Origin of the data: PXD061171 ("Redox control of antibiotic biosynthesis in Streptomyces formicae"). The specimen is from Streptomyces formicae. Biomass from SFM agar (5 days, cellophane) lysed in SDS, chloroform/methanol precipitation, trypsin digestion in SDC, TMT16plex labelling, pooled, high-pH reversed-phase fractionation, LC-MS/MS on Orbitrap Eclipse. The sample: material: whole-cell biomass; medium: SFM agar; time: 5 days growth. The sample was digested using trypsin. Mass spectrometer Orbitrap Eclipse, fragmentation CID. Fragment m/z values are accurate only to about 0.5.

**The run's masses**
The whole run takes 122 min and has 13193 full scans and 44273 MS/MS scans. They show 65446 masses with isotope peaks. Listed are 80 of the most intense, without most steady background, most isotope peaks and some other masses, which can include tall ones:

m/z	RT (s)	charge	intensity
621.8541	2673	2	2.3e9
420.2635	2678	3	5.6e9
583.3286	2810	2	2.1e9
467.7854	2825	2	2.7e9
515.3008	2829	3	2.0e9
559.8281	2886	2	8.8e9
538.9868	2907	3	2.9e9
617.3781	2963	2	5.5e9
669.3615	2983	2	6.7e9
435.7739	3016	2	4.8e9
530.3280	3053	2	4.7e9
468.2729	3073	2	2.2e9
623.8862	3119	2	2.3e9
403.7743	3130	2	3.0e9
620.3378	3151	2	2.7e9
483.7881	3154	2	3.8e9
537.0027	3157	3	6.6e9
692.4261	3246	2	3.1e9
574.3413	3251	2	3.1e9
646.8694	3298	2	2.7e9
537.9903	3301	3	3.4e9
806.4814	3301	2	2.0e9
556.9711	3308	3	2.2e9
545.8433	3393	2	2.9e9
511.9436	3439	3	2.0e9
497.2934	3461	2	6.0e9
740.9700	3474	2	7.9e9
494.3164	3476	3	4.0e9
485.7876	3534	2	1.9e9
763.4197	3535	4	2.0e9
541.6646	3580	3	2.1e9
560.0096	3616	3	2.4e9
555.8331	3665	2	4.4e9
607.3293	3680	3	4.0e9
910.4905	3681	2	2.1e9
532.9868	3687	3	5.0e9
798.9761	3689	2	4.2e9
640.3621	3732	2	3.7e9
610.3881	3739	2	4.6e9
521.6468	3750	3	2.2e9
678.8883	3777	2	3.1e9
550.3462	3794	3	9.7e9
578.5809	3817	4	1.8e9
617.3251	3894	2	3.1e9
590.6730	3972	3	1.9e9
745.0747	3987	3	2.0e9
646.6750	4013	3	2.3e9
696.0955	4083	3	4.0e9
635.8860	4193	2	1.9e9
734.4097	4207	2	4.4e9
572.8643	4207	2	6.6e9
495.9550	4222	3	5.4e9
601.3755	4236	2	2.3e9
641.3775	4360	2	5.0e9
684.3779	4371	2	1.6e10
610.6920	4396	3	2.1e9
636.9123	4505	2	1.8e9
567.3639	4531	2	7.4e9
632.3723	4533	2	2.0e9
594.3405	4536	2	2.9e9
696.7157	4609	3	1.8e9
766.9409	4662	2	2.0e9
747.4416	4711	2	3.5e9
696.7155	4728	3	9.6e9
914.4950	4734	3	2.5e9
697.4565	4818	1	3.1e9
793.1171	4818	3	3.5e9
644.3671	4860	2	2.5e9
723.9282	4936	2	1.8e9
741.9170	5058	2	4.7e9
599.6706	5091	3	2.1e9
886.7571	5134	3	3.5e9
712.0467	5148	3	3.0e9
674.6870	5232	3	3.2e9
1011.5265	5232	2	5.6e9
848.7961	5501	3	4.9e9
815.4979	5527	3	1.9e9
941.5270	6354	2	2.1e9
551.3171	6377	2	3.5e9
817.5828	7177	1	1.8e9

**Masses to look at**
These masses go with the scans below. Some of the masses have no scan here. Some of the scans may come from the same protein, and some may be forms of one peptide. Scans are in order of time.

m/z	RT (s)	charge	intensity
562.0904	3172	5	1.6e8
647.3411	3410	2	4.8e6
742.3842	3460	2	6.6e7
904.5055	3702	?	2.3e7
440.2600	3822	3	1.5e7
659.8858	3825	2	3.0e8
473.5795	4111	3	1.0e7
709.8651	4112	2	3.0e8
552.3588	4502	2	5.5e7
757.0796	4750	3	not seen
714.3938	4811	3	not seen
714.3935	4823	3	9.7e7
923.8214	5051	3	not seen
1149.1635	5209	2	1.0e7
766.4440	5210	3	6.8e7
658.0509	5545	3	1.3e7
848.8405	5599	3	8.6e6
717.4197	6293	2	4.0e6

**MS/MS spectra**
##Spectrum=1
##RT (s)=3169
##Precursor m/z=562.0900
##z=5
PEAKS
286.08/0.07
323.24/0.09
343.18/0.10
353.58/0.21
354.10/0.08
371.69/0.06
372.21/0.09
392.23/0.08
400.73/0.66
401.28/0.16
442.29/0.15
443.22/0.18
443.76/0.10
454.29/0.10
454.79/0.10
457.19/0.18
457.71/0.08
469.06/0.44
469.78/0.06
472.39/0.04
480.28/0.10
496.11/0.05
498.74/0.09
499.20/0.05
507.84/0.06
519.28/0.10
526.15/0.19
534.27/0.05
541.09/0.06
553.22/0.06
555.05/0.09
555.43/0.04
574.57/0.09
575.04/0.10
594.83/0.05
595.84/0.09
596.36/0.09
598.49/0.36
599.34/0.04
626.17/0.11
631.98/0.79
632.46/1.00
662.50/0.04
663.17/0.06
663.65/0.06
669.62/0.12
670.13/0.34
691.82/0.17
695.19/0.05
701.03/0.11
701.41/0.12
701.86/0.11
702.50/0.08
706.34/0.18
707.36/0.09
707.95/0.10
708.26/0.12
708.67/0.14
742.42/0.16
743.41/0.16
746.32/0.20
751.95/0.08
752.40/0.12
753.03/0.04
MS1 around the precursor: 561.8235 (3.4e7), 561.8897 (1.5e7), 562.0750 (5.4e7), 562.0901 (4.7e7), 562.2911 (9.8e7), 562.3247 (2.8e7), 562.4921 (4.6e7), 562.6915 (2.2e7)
Plausible peptides: no peptide assigned

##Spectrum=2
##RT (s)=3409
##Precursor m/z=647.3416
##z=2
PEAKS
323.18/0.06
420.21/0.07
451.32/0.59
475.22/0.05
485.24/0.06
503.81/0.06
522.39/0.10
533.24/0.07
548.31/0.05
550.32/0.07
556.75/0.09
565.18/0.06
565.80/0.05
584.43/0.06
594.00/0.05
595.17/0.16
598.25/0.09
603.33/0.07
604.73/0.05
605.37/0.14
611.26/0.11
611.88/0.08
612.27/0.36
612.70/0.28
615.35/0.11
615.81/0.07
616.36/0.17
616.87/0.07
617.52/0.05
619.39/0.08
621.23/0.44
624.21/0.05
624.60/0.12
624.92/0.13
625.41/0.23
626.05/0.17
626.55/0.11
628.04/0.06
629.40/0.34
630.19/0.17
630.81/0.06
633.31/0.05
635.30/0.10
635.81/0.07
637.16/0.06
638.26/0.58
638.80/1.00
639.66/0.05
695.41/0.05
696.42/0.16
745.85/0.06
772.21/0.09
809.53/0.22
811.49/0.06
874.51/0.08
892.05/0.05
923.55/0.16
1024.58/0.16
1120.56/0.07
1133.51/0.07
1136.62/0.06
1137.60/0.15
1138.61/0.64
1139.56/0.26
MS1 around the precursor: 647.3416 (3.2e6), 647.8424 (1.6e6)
Plausible peptides:
1. [+304.2071]-DIYLNTNH, 99%
Source protein: Siderophore biosynthesis non-ribosomal peptide synthetase modules (KY5_3423, A0A291Q9R1)
Identified fragments:
mz,ion
638.80,prec-H2O++
1138.61,b7+
1139.56,b7+ iso1
809.53,b4+
1024.58,b6+
696.42,b3+
923.55,b5+
598.25,y5+
874.51,y7+
1120.56,b7-H2O+
533.24,b2+
420.21,b1+
485.24,y4+

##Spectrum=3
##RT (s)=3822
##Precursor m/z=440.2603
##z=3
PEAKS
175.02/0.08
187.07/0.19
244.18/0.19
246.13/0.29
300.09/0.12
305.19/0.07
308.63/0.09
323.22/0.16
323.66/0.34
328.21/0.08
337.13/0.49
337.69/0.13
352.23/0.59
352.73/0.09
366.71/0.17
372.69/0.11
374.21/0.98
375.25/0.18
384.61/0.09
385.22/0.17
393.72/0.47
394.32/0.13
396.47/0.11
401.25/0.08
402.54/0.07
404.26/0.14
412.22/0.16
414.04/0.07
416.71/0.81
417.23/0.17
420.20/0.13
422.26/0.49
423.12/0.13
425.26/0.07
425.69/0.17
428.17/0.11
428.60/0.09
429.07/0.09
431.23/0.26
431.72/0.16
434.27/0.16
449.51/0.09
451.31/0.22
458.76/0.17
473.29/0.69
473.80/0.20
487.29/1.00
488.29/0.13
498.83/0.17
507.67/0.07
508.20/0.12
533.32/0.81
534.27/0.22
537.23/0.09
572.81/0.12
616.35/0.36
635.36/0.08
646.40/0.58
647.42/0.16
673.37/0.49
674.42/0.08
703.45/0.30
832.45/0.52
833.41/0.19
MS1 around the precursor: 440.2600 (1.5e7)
Plausible peptides:
1. [+304.2071]-VELGEIQAR, 99%
Source protein: Siderophore biosynthesis non-ribosomal peptide synthetase modules (KY5_3423, A0A291Q9R1)
Identified fragments:
mz,ion
487.29,y4+
374.21,y3+
416.71,b5++
533.32,b2+
473.29,b6++
352.23,b4++
646.40,b3+
832.45,b5+
337.13,y6++
673.37,y6+
393.72,y7++
616.35,y5+
703.45,b4+
246.13,y2+
534.27,b2+ iso1
833.41,b5+ iso1
244.18,y4++
375.25,y3+ iso1
647.42,b3+ iso1
434.27,prec-H2O+++
404.26,b1+
488.29,y4+ iso1
572.81,b8++
537.23,b7++
308.63,y5++
175.02,y1+
674.42,y6+ iso1

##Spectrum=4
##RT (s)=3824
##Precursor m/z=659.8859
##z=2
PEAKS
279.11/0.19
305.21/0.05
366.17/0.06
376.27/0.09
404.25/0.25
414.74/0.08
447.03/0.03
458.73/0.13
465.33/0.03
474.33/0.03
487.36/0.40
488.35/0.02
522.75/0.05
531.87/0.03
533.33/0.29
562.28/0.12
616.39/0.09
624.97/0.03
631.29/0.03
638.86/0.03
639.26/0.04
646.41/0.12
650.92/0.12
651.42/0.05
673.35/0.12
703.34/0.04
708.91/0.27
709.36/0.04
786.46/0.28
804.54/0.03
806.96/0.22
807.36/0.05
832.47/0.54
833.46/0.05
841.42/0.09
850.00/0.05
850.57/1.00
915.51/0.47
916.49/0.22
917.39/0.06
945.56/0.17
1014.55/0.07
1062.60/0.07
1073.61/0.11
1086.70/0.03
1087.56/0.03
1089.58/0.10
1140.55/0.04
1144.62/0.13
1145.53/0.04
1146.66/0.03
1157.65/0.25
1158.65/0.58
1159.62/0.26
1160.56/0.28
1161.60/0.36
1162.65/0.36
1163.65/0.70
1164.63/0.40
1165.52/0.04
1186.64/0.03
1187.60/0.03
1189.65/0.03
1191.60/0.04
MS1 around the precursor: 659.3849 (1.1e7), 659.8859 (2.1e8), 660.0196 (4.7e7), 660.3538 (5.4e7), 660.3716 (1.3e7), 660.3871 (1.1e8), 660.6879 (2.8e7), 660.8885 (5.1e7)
Same neutral mass as scan 3, at another charge and at about the same time. Shared peaks include that scan's b1+, b2+, b3+, b4+, b5+, y4+, y5+ and y6+.
Plausible peptides:
1. [+304.2071]-VELGEIQAR, 99%
Source protein: Siderophore biosynthesis non-ribosomal peptide synthetase modules (KY5_3423, A0A291Q9R1)
Identified fragments:
mz,ion
832.47,b5+
915.51,y8+
487.36,y4+
533.33,b2+
786.46,y7+
404.25,b1+
916.49,y8+ iso1
945.56,b6+
1144.62,b8+
458.73,y8++
650.92,prec-H2O++
646.41,b3+
673.35,y6+
1073.61,b7+
616.39,y5+
376.27,a1+
833.46,b5+ iso1
1145.53,b8+ iso1
703.34,b4+
804.54,a5+
488.35,y4+ iso1

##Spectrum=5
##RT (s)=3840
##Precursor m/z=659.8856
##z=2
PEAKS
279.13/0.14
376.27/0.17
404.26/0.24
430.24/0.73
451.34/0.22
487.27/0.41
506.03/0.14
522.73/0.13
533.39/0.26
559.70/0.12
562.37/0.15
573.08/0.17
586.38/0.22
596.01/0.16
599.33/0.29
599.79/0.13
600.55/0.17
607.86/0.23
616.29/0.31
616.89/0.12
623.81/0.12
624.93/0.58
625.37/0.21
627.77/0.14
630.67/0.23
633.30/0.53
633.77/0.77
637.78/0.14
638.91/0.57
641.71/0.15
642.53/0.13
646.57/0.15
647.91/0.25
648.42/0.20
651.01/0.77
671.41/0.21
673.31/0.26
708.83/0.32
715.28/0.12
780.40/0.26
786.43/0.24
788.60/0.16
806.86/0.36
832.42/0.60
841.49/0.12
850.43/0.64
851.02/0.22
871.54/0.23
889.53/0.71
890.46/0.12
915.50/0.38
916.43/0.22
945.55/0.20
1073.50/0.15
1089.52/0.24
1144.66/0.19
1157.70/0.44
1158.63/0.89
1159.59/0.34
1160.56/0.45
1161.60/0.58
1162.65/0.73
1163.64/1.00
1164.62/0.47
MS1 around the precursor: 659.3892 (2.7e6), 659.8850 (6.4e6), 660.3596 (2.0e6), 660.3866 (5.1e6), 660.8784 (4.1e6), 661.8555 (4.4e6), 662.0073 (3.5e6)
The same precursor as scan 4 and at about the same time. Shared peaks include that scan's b6+, b7+, b8+, y4+, y5+, y6+, y7+ and y8+.
Plausible peptides:
1. [+304.2071]-VELGEIQAR, 99%
Source protein: Siderophore biosynthesis non-ribosomal peptide synthetase modules (KY5_3423, A0A291Q9R1)
Identified fragments:
mz,ion
651.01,prec-H2O++
832.42,b5+
487.27,y4+
915.50,y8+
616.29,y5+
673.31,y6+
533.39,b2+
404.26,b1+
786.43,y7+
916.43,y8+ iso1
945.55,b6+
1144.66,b8+
376.27,a1+
1073.50,b7+

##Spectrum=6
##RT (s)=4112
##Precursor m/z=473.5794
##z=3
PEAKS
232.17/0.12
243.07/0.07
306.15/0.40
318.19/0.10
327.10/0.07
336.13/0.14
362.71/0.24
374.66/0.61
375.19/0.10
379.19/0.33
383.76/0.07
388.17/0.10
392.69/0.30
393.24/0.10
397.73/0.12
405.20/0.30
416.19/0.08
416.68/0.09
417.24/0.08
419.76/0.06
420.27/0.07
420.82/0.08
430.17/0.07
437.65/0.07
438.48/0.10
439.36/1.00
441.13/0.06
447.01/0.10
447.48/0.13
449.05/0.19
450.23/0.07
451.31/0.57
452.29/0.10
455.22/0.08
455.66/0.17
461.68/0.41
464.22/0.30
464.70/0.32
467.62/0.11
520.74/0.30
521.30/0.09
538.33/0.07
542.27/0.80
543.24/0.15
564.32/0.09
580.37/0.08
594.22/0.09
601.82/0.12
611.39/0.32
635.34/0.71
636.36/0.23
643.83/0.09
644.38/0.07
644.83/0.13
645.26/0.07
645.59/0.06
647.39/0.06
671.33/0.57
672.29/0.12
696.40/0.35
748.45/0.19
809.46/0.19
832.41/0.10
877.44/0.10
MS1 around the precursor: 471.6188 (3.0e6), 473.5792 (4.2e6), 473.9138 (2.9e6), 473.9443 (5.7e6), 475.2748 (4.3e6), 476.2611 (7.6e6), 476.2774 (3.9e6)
Plausible peptides:
1. [+304.2071]-SDGALEYFGR, 99%
Source protein: Siderophore biosynthesis non-ribosomal peptide synthetase modules (KY5_3423, A0A291Q9R1)
Identified fragments:
mz,ion
439.36,b6++
542.27,y4+
635.34,b4+
374.66,b5++
671.33,y5+
379.19,y3+
520.74,b7++
392.69,y6++
636.36,b4+ iso1
748.45,b5+
543.24,y4+ iso1
336.13,y5++
672.29,y5+ iso1
232.17,y2+
467.62,prec-H2O+++
877.44,b6+
564.32,b3+
594.22,b8++
383.76,y6-H2O++
430.17,b6-H2O++

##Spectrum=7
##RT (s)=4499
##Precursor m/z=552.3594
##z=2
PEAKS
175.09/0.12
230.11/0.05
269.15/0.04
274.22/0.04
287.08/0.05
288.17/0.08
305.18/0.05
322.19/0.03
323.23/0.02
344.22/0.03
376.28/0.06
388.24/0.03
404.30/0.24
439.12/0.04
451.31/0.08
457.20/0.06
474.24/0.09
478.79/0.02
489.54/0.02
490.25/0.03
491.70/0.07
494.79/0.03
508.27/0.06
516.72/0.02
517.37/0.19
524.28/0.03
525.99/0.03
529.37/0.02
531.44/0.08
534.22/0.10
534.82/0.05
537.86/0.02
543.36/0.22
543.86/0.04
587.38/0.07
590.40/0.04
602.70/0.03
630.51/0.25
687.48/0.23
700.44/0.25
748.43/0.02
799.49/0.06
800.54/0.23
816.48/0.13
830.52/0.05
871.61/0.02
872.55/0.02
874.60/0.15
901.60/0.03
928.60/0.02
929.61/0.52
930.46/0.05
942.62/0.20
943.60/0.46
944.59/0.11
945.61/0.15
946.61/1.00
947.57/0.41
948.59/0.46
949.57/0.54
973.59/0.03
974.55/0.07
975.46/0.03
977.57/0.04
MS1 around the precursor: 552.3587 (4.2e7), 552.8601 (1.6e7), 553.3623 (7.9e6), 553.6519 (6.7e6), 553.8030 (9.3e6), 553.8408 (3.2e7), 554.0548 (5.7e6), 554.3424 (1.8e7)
Plausible peptides:
1. [+304.2071]-VLIGLER, 98%
Source protein: RecD-like DNA helicase YrrC (KY5_1504, A0A291Q4J5)
Identified fragments:
mz,ion
929.61,b6+
700.44,y6+
630.51,b3+
404.30,b1+
800.54,b5+
687.48,b4+
543.36,prec-H2O++
517.37,b2+
175.09,y1+
474.24,y4+
587.38,y5+
457.20,y4-NH3+
376.28,a1+
287.08,y2-NH3+
930.46,b6+ iso1
901.60,a6+

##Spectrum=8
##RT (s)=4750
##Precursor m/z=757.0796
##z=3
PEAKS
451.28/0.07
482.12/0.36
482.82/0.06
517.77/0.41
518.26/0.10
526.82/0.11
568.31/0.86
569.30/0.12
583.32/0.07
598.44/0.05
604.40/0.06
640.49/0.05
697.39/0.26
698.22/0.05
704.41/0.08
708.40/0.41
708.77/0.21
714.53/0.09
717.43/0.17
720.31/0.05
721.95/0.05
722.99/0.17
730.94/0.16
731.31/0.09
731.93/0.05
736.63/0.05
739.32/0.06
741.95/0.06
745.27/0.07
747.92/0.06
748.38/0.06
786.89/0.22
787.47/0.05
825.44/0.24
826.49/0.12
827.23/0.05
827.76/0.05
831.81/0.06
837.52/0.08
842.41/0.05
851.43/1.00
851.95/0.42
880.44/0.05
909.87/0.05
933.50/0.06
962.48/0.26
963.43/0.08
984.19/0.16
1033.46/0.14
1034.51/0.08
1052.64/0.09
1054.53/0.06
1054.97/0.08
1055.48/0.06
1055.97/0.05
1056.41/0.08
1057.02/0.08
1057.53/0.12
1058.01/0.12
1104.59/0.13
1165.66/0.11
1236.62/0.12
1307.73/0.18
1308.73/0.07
Plausible peptides:
1. [+304.2071]-VAELYTALAAHQEPPARQ, 99%
Source protein: Siderophore biosynthesis non-ribosomal peptide synthetase modules (KY5_3423, A0A291Q9R1)
Identified fragments:
mz,ion
851.43,b13++
568.31,y5+
708.40,b17+++
697.39,y6+
962.48,y8+
825.44,y7+
786.89,b12++
1307.73,b10+
722.99,b11++
717.43,b4+
984.19,b16++
1033.46,y9+
1104.59,y10+
569.30,y5+ iso1
826.49,y7+ iso1
1236.62,b9+
1165.66,b8+
526.82,b7++
1052.64,b7+
1034.51,y9+ iso1
963.43,y8+ iso1
1308.73,b10+ iso1
933.50,y17++
604.40,b3+
880.44,b5+
842.41,b13-H2O++
698.22,y6+ iso1

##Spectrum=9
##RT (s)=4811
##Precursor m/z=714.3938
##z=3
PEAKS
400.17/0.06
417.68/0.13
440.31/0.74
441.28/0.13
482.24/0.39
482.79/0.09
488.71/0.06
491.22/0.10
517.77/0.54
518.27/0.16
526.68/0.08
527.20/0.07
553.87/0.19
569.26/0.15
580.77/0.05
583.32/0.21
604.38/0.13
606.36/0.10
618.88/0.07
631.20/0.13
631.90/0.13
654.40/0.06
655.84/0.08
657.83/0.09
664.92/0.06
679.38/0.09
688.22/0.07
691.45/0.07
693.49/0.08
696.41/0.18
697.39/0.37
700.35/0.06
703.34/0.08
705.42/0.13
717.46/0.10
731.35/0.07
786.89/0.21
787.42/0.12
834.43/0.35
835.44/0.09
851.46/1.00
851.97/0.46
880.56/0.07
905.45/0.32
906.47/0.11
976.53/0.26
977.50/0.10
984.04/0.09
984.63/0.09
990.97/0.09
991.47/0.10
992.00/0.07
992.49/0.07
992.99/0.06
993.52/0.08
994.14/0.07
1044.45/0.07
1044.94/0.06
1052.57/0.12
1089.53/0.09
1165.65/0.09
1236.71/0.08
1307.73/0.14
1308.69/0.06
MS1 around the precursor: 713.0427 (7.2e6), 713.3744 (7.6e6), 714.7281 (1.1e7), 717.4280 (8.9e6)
Compared with scan 8, this peptide measures about 128.06 Da lighter. Shared peaks include that scan's b5+, b7+, b8+, b9+, b10+, b12++, b13++ and b16++. Moved by the same mass: scan 8's y5+ to 440.31 (y4+ here), y6+ to 569.26 (y5+ here), y7+ to 697.39 (y6+ here), y8+ to 834.43 (y7+ here), y9+ to 905.45 (y8+ here).
Plausible peptides:
1. [+304.2071]-VAELYTALAAHQEPPAR, 99%
Source protein: Siderophore biosynthesis non-ribosomal peptide synthetase modules (KY5_3423, A0A291Q9R1)
Identified fragments:
mz,ion
851.46,b13++
440.31,y4+
697.39,y6+
834.43,y7+
905.45,y8+
976.53,y9+
583.32,b8++
786.89,b12++
569.26,y5+
1307.73,b10+
417.68,y7++
441.28,y4+ iso1
604.38,b3+
631.20,y12++
1052.57,b7+
906.47,y8+ iso1
977.50,y9+ iso1
717.46,b4+
1089.53,y10+
984.04,b16++
679.38,y6-H2O+
835.44,y7+ iso1
1165.65,b8+
1236.71,b9+
880.56,b5+
618.88,b9++
1308.69,b10+ iso1
488.71,y9++
654.40,b10++
580.77,y11++

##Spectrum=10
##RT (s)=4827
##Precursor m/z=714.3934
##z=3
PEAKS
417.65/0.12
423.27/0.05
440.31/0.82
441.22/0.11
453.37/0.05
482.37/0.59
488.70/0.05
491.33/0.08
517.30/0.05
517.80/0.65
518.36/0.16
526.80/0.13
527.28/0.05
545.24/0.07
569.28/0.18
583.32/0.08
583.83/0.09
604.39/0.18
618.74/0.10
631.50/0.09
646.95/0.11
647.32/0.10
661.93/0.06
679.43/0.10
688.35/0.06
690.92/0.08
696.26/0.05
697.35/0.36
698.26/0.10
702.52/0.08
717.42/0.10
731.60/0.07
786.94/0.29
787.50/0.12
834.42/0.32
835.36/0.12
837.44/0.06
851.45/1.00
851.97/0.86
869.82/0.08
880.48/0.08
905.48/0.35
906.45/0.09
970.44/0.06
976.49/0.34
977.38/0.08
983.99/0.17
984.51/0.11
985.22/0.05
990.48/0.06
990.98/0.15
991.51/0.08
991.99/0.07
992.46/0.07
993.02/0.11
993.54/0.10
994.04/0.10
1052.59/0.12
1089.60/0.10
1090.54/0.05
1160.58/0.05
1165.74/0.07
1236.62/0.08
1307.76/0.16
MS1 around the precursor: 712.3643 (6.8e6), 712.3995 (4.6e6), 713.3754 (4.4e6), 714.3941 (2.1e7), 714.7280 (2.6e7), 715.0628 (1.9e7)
The same precursor as scan 9 and at about the same time. Shared peaks include scan 9's y6+, y7+, y7++, y8+, y9+, y9++, y10+ and y12++.
Plausible peptides:
1. [+304.2071]-VAELYTALAAHQEPPAR, 99%
Source protein: Siderophore biosynthesis non-ribosomal peptide synthetase modules (KY5_3423, A0A291Q9R1)
Identified fragments:
mz,ion
851.45,b13++
440.31,y4+
697.35,y6+
905.48,y8+
976.49,y9+
834.42,y7+
786.94,b12++
569.28,y5+
604.39,b3+
983.99,b16++
1307.76,b10+
526.80,b7++
1052.59,b7+
417.65,y7++
835.36,y7+ iso1
441.22,y4+ iso1
679.43,y6-H2O+
1089.60,y10+
698.26,y6+ iso1
618.74,b9++
717.42,b4+
906.45,y8+ iso1
631.50,y12++
583.83,b8++
1236.62,b9+
491.33,b6++
880.48,b5+
977.38,y9+ iso1
1165.74,b8+
545.24,y10++
488.70,y9++
453.37,y8++
423.27,y4-NH3+
1160.58,y11+
1090.54,y10+ iso1

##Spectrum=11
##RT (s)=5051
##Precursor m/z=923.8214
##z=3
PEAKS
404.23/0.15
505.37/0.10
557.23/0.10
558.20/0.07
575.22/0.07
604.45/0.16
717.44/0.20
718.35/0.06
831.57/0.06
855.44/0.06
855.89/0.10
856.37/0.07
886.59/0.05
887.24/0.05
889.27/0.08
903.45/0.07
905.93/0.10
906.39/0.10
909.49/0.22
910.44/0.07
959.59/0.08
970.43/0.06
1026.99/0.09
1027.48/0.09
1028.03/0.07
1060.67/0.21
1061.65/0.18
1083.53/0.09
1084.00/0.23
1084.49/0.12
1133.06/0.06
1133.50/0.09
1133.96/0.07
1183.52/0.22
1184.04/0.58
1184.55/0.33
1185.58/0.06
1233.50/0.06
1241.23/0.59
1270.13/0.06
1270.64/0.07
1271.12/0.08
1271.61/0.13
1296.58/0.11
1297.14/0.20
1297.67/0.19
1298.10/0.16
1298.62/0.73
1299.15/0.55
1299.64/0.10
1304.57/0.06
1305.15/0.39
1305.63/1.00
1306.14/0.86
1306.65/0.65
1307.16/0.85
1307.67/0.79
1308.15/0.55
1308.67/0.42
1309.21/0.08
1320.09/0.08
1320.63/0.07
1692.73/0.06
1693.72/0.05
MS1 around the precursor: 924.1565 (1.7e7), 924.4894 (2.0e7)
Plausible peptides:
1. [+304.2071]-VTVLNQTPSAFYQLAAADREDR, 99%
Source protein: Siderophore biosynthesis non-ribosomal peptide synthetase modules (KY5_3423, A0A291Q9R1)
Identified fragments:
mz,ion
1307.67,y11+
1298.62,b21++
1184.04,y21++
1084.00,y19++
1060.67,b7+
717.44,b4+
1061.65,b7+ iso1
604.45,b3+
404.23,b1+
505.37,b2+
855.89,y15++
906.39,y16++
557.23,y4-H2O+
1027.48,y18++
1133.50,y20++
959.59,b6+
575.22,y4+
903.45,y8+
831.57,b5+
1692.73,y15-NH3+
718.35,b4+ iso1
970.43,y17++
1693.72,y15-NH3+ iso1

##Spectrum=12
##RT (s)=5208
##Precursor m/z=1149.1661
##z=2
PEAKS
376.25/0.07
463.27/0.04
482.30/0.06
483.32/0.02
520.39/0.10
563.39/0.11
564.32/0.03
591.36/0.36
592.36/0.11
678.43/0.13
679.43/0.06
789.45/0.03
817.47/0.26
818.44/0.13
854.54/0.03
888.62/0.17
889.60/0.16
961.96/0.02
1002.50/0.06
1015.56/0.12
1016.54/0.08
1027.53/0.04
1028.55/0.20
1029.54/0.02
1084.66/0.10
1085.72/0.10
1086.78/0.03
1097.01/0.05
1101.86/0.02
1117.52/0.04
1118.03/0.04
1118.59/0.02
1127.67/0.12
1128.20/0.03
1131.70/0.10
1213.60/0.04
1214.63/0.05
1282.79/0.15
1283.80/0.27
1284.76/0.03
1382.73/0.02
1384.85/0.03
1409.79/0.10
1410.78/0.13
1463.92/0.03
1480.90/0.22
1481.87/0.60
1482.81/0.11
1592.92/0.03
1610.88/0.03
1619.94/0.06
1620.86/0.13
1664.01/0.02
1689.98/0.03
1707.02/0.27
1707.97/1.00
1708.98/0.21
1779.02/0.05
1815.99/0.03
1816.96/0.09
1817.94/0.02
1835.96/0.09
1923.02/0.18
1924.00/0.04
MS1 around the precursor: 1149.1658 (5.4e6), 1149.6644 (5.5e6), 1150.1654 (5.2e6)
Plausible peptides:
1. [+304.2071]-ASGAPEPTPTPVPIPVPIPR, 99%
Source protein: Siderophore biosynthesis non-ribosomal peptide synthetase modules (KY5_3423, A0A291Q9R1)
Identified fragments:
mz,ion
591.36,b4+
1707.02,y16+
817.47,b6+
1480.90,y14+
888.62,y8+
1282.79,y12+
818.44,b6+ iso1
678.43,y6+
1015.56,b8+
563.39,a4+ or y5-H2O+
592.36,b4+ iso1
520.39,b3+
1084.66,y10+ or a9+
1409.79,b12+
1816.96,y18-H2O+
1016.54,b8+ iso1
376.25,b1+
482.30,y4+
1619.94,b14+
679.43,y6+ iso1
1213.60,b10+
463.27,b2+
1689.98,y16-NH3+
1463.92,y14-NH3+
1592.92,y15-NH3+
1815.99,b16+
789.45,a6+
483.32,y4+ iso1

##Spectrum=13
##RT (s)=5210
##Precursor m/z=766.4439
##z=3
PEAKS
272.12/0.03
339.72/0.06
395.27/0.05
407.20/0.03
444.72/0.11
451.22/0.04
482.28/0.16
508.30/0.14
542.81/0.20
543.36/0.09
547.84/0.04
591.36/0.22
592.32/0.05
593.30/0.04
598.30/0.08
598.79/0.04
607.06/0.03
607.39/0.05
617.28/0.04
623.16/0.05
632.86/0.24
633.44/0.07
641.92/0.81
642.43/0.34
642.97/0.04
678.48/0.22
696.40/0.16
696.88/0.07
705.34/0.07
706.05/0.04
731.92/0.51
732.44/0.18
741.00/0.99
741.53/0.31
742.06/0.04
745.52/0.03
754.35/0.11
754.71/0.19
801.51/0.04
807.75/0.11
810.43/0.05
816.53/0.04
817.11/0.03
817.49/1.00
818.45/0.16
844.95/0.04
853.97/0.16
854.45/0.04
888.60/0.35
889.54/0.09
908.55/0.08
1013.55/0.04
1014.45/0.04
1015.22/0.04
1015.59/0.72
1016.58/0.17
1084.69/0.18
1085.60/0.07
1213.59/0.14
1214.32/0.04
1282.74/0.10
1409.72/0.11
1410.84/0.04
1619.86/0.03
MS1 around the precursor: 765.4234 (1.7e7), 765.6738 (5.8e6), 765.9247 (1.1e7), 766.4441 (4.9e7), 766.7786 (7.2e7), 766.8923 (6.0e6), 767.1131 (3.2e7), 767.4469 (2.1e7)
Same neutral mass as scan 12, at another charge and at about the same time. Recurring here: that scan's b8+, b10+, b12+, b14+, y4+, y6+, y8+ and y12+.
Plausible peptides:
1. [+304.2071]-ASGAPEPTPTPVPIPVPIPR, 99%
Source protein: Siderophore biosynthesis non-ribosomal peptide synthetase modules (KY5_3423, A0A291Q9R1)
Identified fragments:
mz,ion
817.49,b6+
741.00,y14++
641.92,y12++
1015.59,b8+
731.92,y14-H2O++
888.60,y8+
632.86,y12-H2O++
678.48,y6+
591.36,b4+
542.81,y10++
1084.69,y10+
1016.58,b8+ iso1
696.40,b12-H2O++
853.97,y16++
482.28,y4+
818.45,b6+ iso1
508.30,b8++
1213.59,b10+
1409.72,b12+
444.72,y8++
754.35,b13++
1282.74,y12+
908.55,b16++
598.30,b10-H2O++
1085.60,y10+ iso1
705.34,b12++
339.72,y6++
592.32,b4+ iso1
810.43,b14++
607.39,b10++
801.51,b14-H2O++
1410.84,b12+ iso1
1013.55,b18++
1619.86,b14+
272.12,y2+

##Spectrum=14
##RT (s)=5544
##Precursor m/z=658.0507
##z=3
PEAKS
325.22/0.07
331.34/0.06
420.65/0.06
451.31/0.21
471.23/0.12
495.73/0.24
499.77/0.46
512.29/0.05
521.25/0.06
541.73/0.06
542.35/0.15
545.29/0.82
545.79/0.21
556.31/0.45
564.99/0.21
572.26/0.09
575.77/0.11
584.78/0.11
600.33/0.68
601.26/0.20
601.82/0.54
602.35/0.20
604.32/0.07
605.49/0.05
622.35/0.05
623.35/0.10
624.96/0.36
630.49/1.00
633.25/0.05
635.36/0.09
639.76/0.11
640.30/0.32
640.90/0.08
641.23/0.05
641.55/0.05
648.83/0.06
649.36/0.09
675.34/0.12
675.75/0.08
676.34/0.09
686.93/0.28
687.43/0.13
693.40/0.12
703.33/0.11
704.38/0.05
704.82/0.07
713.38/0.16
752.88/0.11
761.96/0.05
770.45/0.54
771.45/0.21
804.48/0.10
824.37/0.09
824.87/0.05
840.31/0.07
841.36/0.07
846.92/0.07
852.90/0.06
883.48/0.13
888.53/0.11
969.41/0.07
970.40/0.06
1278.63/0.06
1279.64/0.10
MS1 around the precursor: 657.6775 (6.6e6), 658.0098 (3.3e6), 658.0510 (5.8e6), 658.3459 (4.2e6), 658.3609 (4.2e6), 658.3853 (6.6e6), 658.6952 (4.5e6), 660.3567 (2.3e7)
Plausible peptides:
1. [+304.2071]-VTGAEDIVLGLPLTNR, 90%
Source protein: Siderophore biosynthesis non-ribosomal peptide synthetase modules (KY5_3423, A0A291Q9R1)
Identified fragments:
mz,ion
630.49,b10++
545.29,b8++
600.33,y5+
601.82,b9++
770.45,y7+
686.93,b11++
771.45,y7+ iso1
601.26,y5+ iso1
713.38,y6+
883.48,y8+
633.25,b4+

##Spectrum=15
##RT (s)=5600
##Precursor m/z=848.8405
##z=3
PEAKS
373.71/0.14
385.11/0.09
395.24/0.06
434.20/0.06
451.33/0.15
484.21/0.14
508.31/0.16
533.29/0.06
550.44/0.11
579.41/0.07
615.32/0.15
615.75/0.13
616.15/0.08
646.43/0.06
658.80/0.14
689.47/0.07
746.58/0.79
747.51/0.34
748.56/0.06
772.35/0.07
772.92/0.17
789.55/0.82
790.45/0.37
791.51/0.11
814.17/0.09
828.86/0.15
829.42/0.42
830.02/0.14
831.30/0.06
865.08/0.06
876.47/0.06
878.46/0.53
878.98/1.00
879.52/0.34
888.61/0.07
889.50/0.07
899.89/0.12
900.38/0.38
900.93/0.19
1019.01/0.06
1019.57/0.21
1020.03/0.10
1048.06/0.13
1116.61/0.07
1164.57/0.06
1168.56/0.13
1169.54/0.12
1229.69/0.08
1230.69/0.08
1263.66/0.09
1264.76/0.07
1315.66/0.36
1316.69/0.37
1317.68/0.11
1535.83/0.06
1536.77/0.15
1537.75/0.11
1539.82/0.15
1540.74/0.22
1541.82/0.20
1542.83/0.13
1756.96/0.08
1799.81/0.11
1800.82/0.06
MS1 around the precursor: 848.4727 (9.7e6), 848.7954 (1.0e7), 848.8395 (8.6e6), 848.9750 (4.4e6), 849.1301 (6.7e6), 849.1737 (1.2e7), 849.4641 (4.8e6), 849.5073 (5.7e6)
Plausible peptides:
1. [+304.2071]-RFEPGIPVDVELVPLAGK[+304.2071], 90%
Source protein: Urease subunit beta (ureB, A0A291Q1B3)
Identified fragments:
mz,ion
878.98,b13++
789.55,y5+
829.42,b12++
790.45,y5+ iso1
1315.66,b9+
1540.74,y12+
1019.57,b16++
1541.82,y12+ iso1
772.92,b11++
508.31,y2+
451.33,y1+
615.32,y9++
658.80,b9++
1048.06,b17++
1229.69,y9+
1230.69,y9+ iso1
888.61,y6+
579.41,y3+
395.24,y5++
434.20,y1-NH3+

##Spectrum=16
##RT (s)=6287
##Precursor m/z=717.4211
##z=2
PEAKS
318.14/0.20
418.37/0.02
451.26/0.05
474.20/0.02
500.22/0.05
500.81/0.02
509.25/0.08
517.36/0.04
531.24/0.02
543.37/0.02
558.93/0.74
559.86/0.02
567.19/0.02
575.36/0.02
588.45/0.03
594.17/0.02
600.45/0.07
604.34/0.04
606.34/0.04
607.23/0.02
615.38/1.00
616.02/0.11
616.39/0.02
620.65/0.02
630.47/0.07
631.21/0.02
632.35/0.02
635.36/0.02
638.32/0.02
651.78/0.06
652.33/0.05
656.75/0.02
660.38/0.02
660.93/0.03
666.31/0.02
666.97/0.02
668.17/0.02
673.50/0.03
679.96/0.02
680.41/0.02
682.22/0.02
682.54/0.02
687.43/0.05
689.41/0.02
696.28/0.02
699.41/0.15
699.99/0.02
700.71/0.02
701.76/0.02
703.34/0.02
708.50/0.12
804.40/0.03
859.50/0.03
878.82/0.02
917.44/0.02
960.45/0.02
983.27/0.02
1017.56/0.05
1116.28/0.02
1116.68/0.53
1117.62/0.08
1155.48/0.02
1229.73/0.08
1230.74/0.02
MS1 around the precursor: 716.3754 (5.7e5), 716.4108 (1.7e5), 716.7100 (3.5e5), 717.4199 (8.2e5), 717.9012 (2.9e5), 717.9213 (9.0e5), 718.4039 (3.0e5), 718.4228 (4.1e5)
Plausible peptides:
1. [+304.2071]-LVLGGDTGVLW, 99%
Source protein: RecD-like DNA helicase YrrC (KY5_1504, A0A291Q4J5)
Identified fragments:
mz,ion
1116.68,b9+
318.14,y2+
708.50,prec-H2O++
1117.62,b9+ iso1
1229.73,b10+
630.47,b3+
1017.56,b8+
687.43,b4+
517.36,b2+
804.40,y8+
859.50,b6+
575.36,y5+
1230.74,b10+ iso1
418.37,b1+
917.44,y9+

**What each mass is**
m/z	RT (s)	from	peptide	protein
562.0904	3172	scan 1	unknown	-
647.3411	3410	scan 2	[+304.2071]-DIYLNTNH	Siderophore biosynthesis non-ribosomal peptide synthetase modules (A0A291Q9R1)
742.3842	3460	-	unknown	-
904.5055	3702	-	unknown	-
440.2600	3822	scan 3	[+304.2071]-VELGEIQAR	Siderophore biosynthesis non-ribosomal peptide synthetase modules (A0A291Q9R1)
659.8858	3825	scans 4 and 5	[+304.2071]-VELGEIQAR	Siderophore biosynthesis non-ribosomal peptide synthetase modules (A0A291Q9R1)
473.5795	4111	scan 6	[+304.2071]-SDGALEYFGR	Siderophore biosynthesis non-ribosomal peptide synthetase modules (A0A291Q9R1)
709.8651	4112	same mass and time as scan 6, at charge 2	[+304.2071]-SDGALEYFGR	Siderophore biosynthesis non-ribosomal peptide synthetase modules (A0A291Q9R1)
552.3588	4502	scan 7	[+304.2071]-VLIGLER	RecD-like DNA helicase YrrC (A0A291Q4J5)
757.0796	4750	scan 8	[+304.2071]-VAELYTALAAHQEPPARQ	Siderophore biosynthesis non-ribosomal peptide synthetase modules (A0A291Q9R1)
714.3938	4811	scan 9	[+304.2071]-VAELYTALAAHQEPPAR	Siderophore biosynthesis non-ribosomal peptide synthetase modules (A0A291Q9R1)
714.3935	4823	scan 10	[+304.2071]-VAELYTALAAHQEPPAR	Siderophore biosynthesis non-ribosomal peptide synthetase modules (A0A291Q9R1)
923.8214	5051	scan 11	[+304.2071]-VTVLNQTPSAFYQLAAADREDR	Siderophore biosynthesis non-ribosomal peptide synthetase modules (A0A291Q9R1)
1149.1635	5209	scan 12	[+304.2071]-ASGAPEPTPTPVPIPVPIPR	Siderophore biosynthesis non-ribosomal peptide synthetase modules (A0A291Q9R1)
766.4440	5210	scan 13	[+304.2071]-ASGAPEPTPTPVPIPVPIPR	Siderophore biosynthesis non-ribosomal peptide synthetase modules (A0A291Q9R1)
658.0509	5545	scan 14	[+304.2071]-VTGAEDIVLGLPLTNR	Siderophore biosynthesis non-ribosomal peptide synthetase modules (A0A291Q9R1)
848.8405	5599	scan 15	[+304.2071]-RFEPGIPVDVELVPLAGK[+304.2071]	ureB
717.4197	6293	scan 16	[+304.2071]-LVLGGDTGVLW	RecD-like DNA helicase YrrC (A0A291Q4J5)

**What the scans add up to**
- Scans 2, 3, 4, 5, 6, 8, 9, 10, 11, 12, 13 and 14: 8 peptides of Siderophore biosynthesis non-ribosomal peptide synthetase modules (KY5_3423, A0A291Q9R1). These scans cover residues 160-177, 270-285, 880-888, 1058-1077, 1786-1807, 1950-1959 and 2333-2340 of its 2423 residues.
- Scans 7 and 16: 2 peptides of RecD-like DNA helicase YrrC (KY5_1504, A0A291Q4J5). These scans cover residues 306-312 and 470-480 of its 734 residues.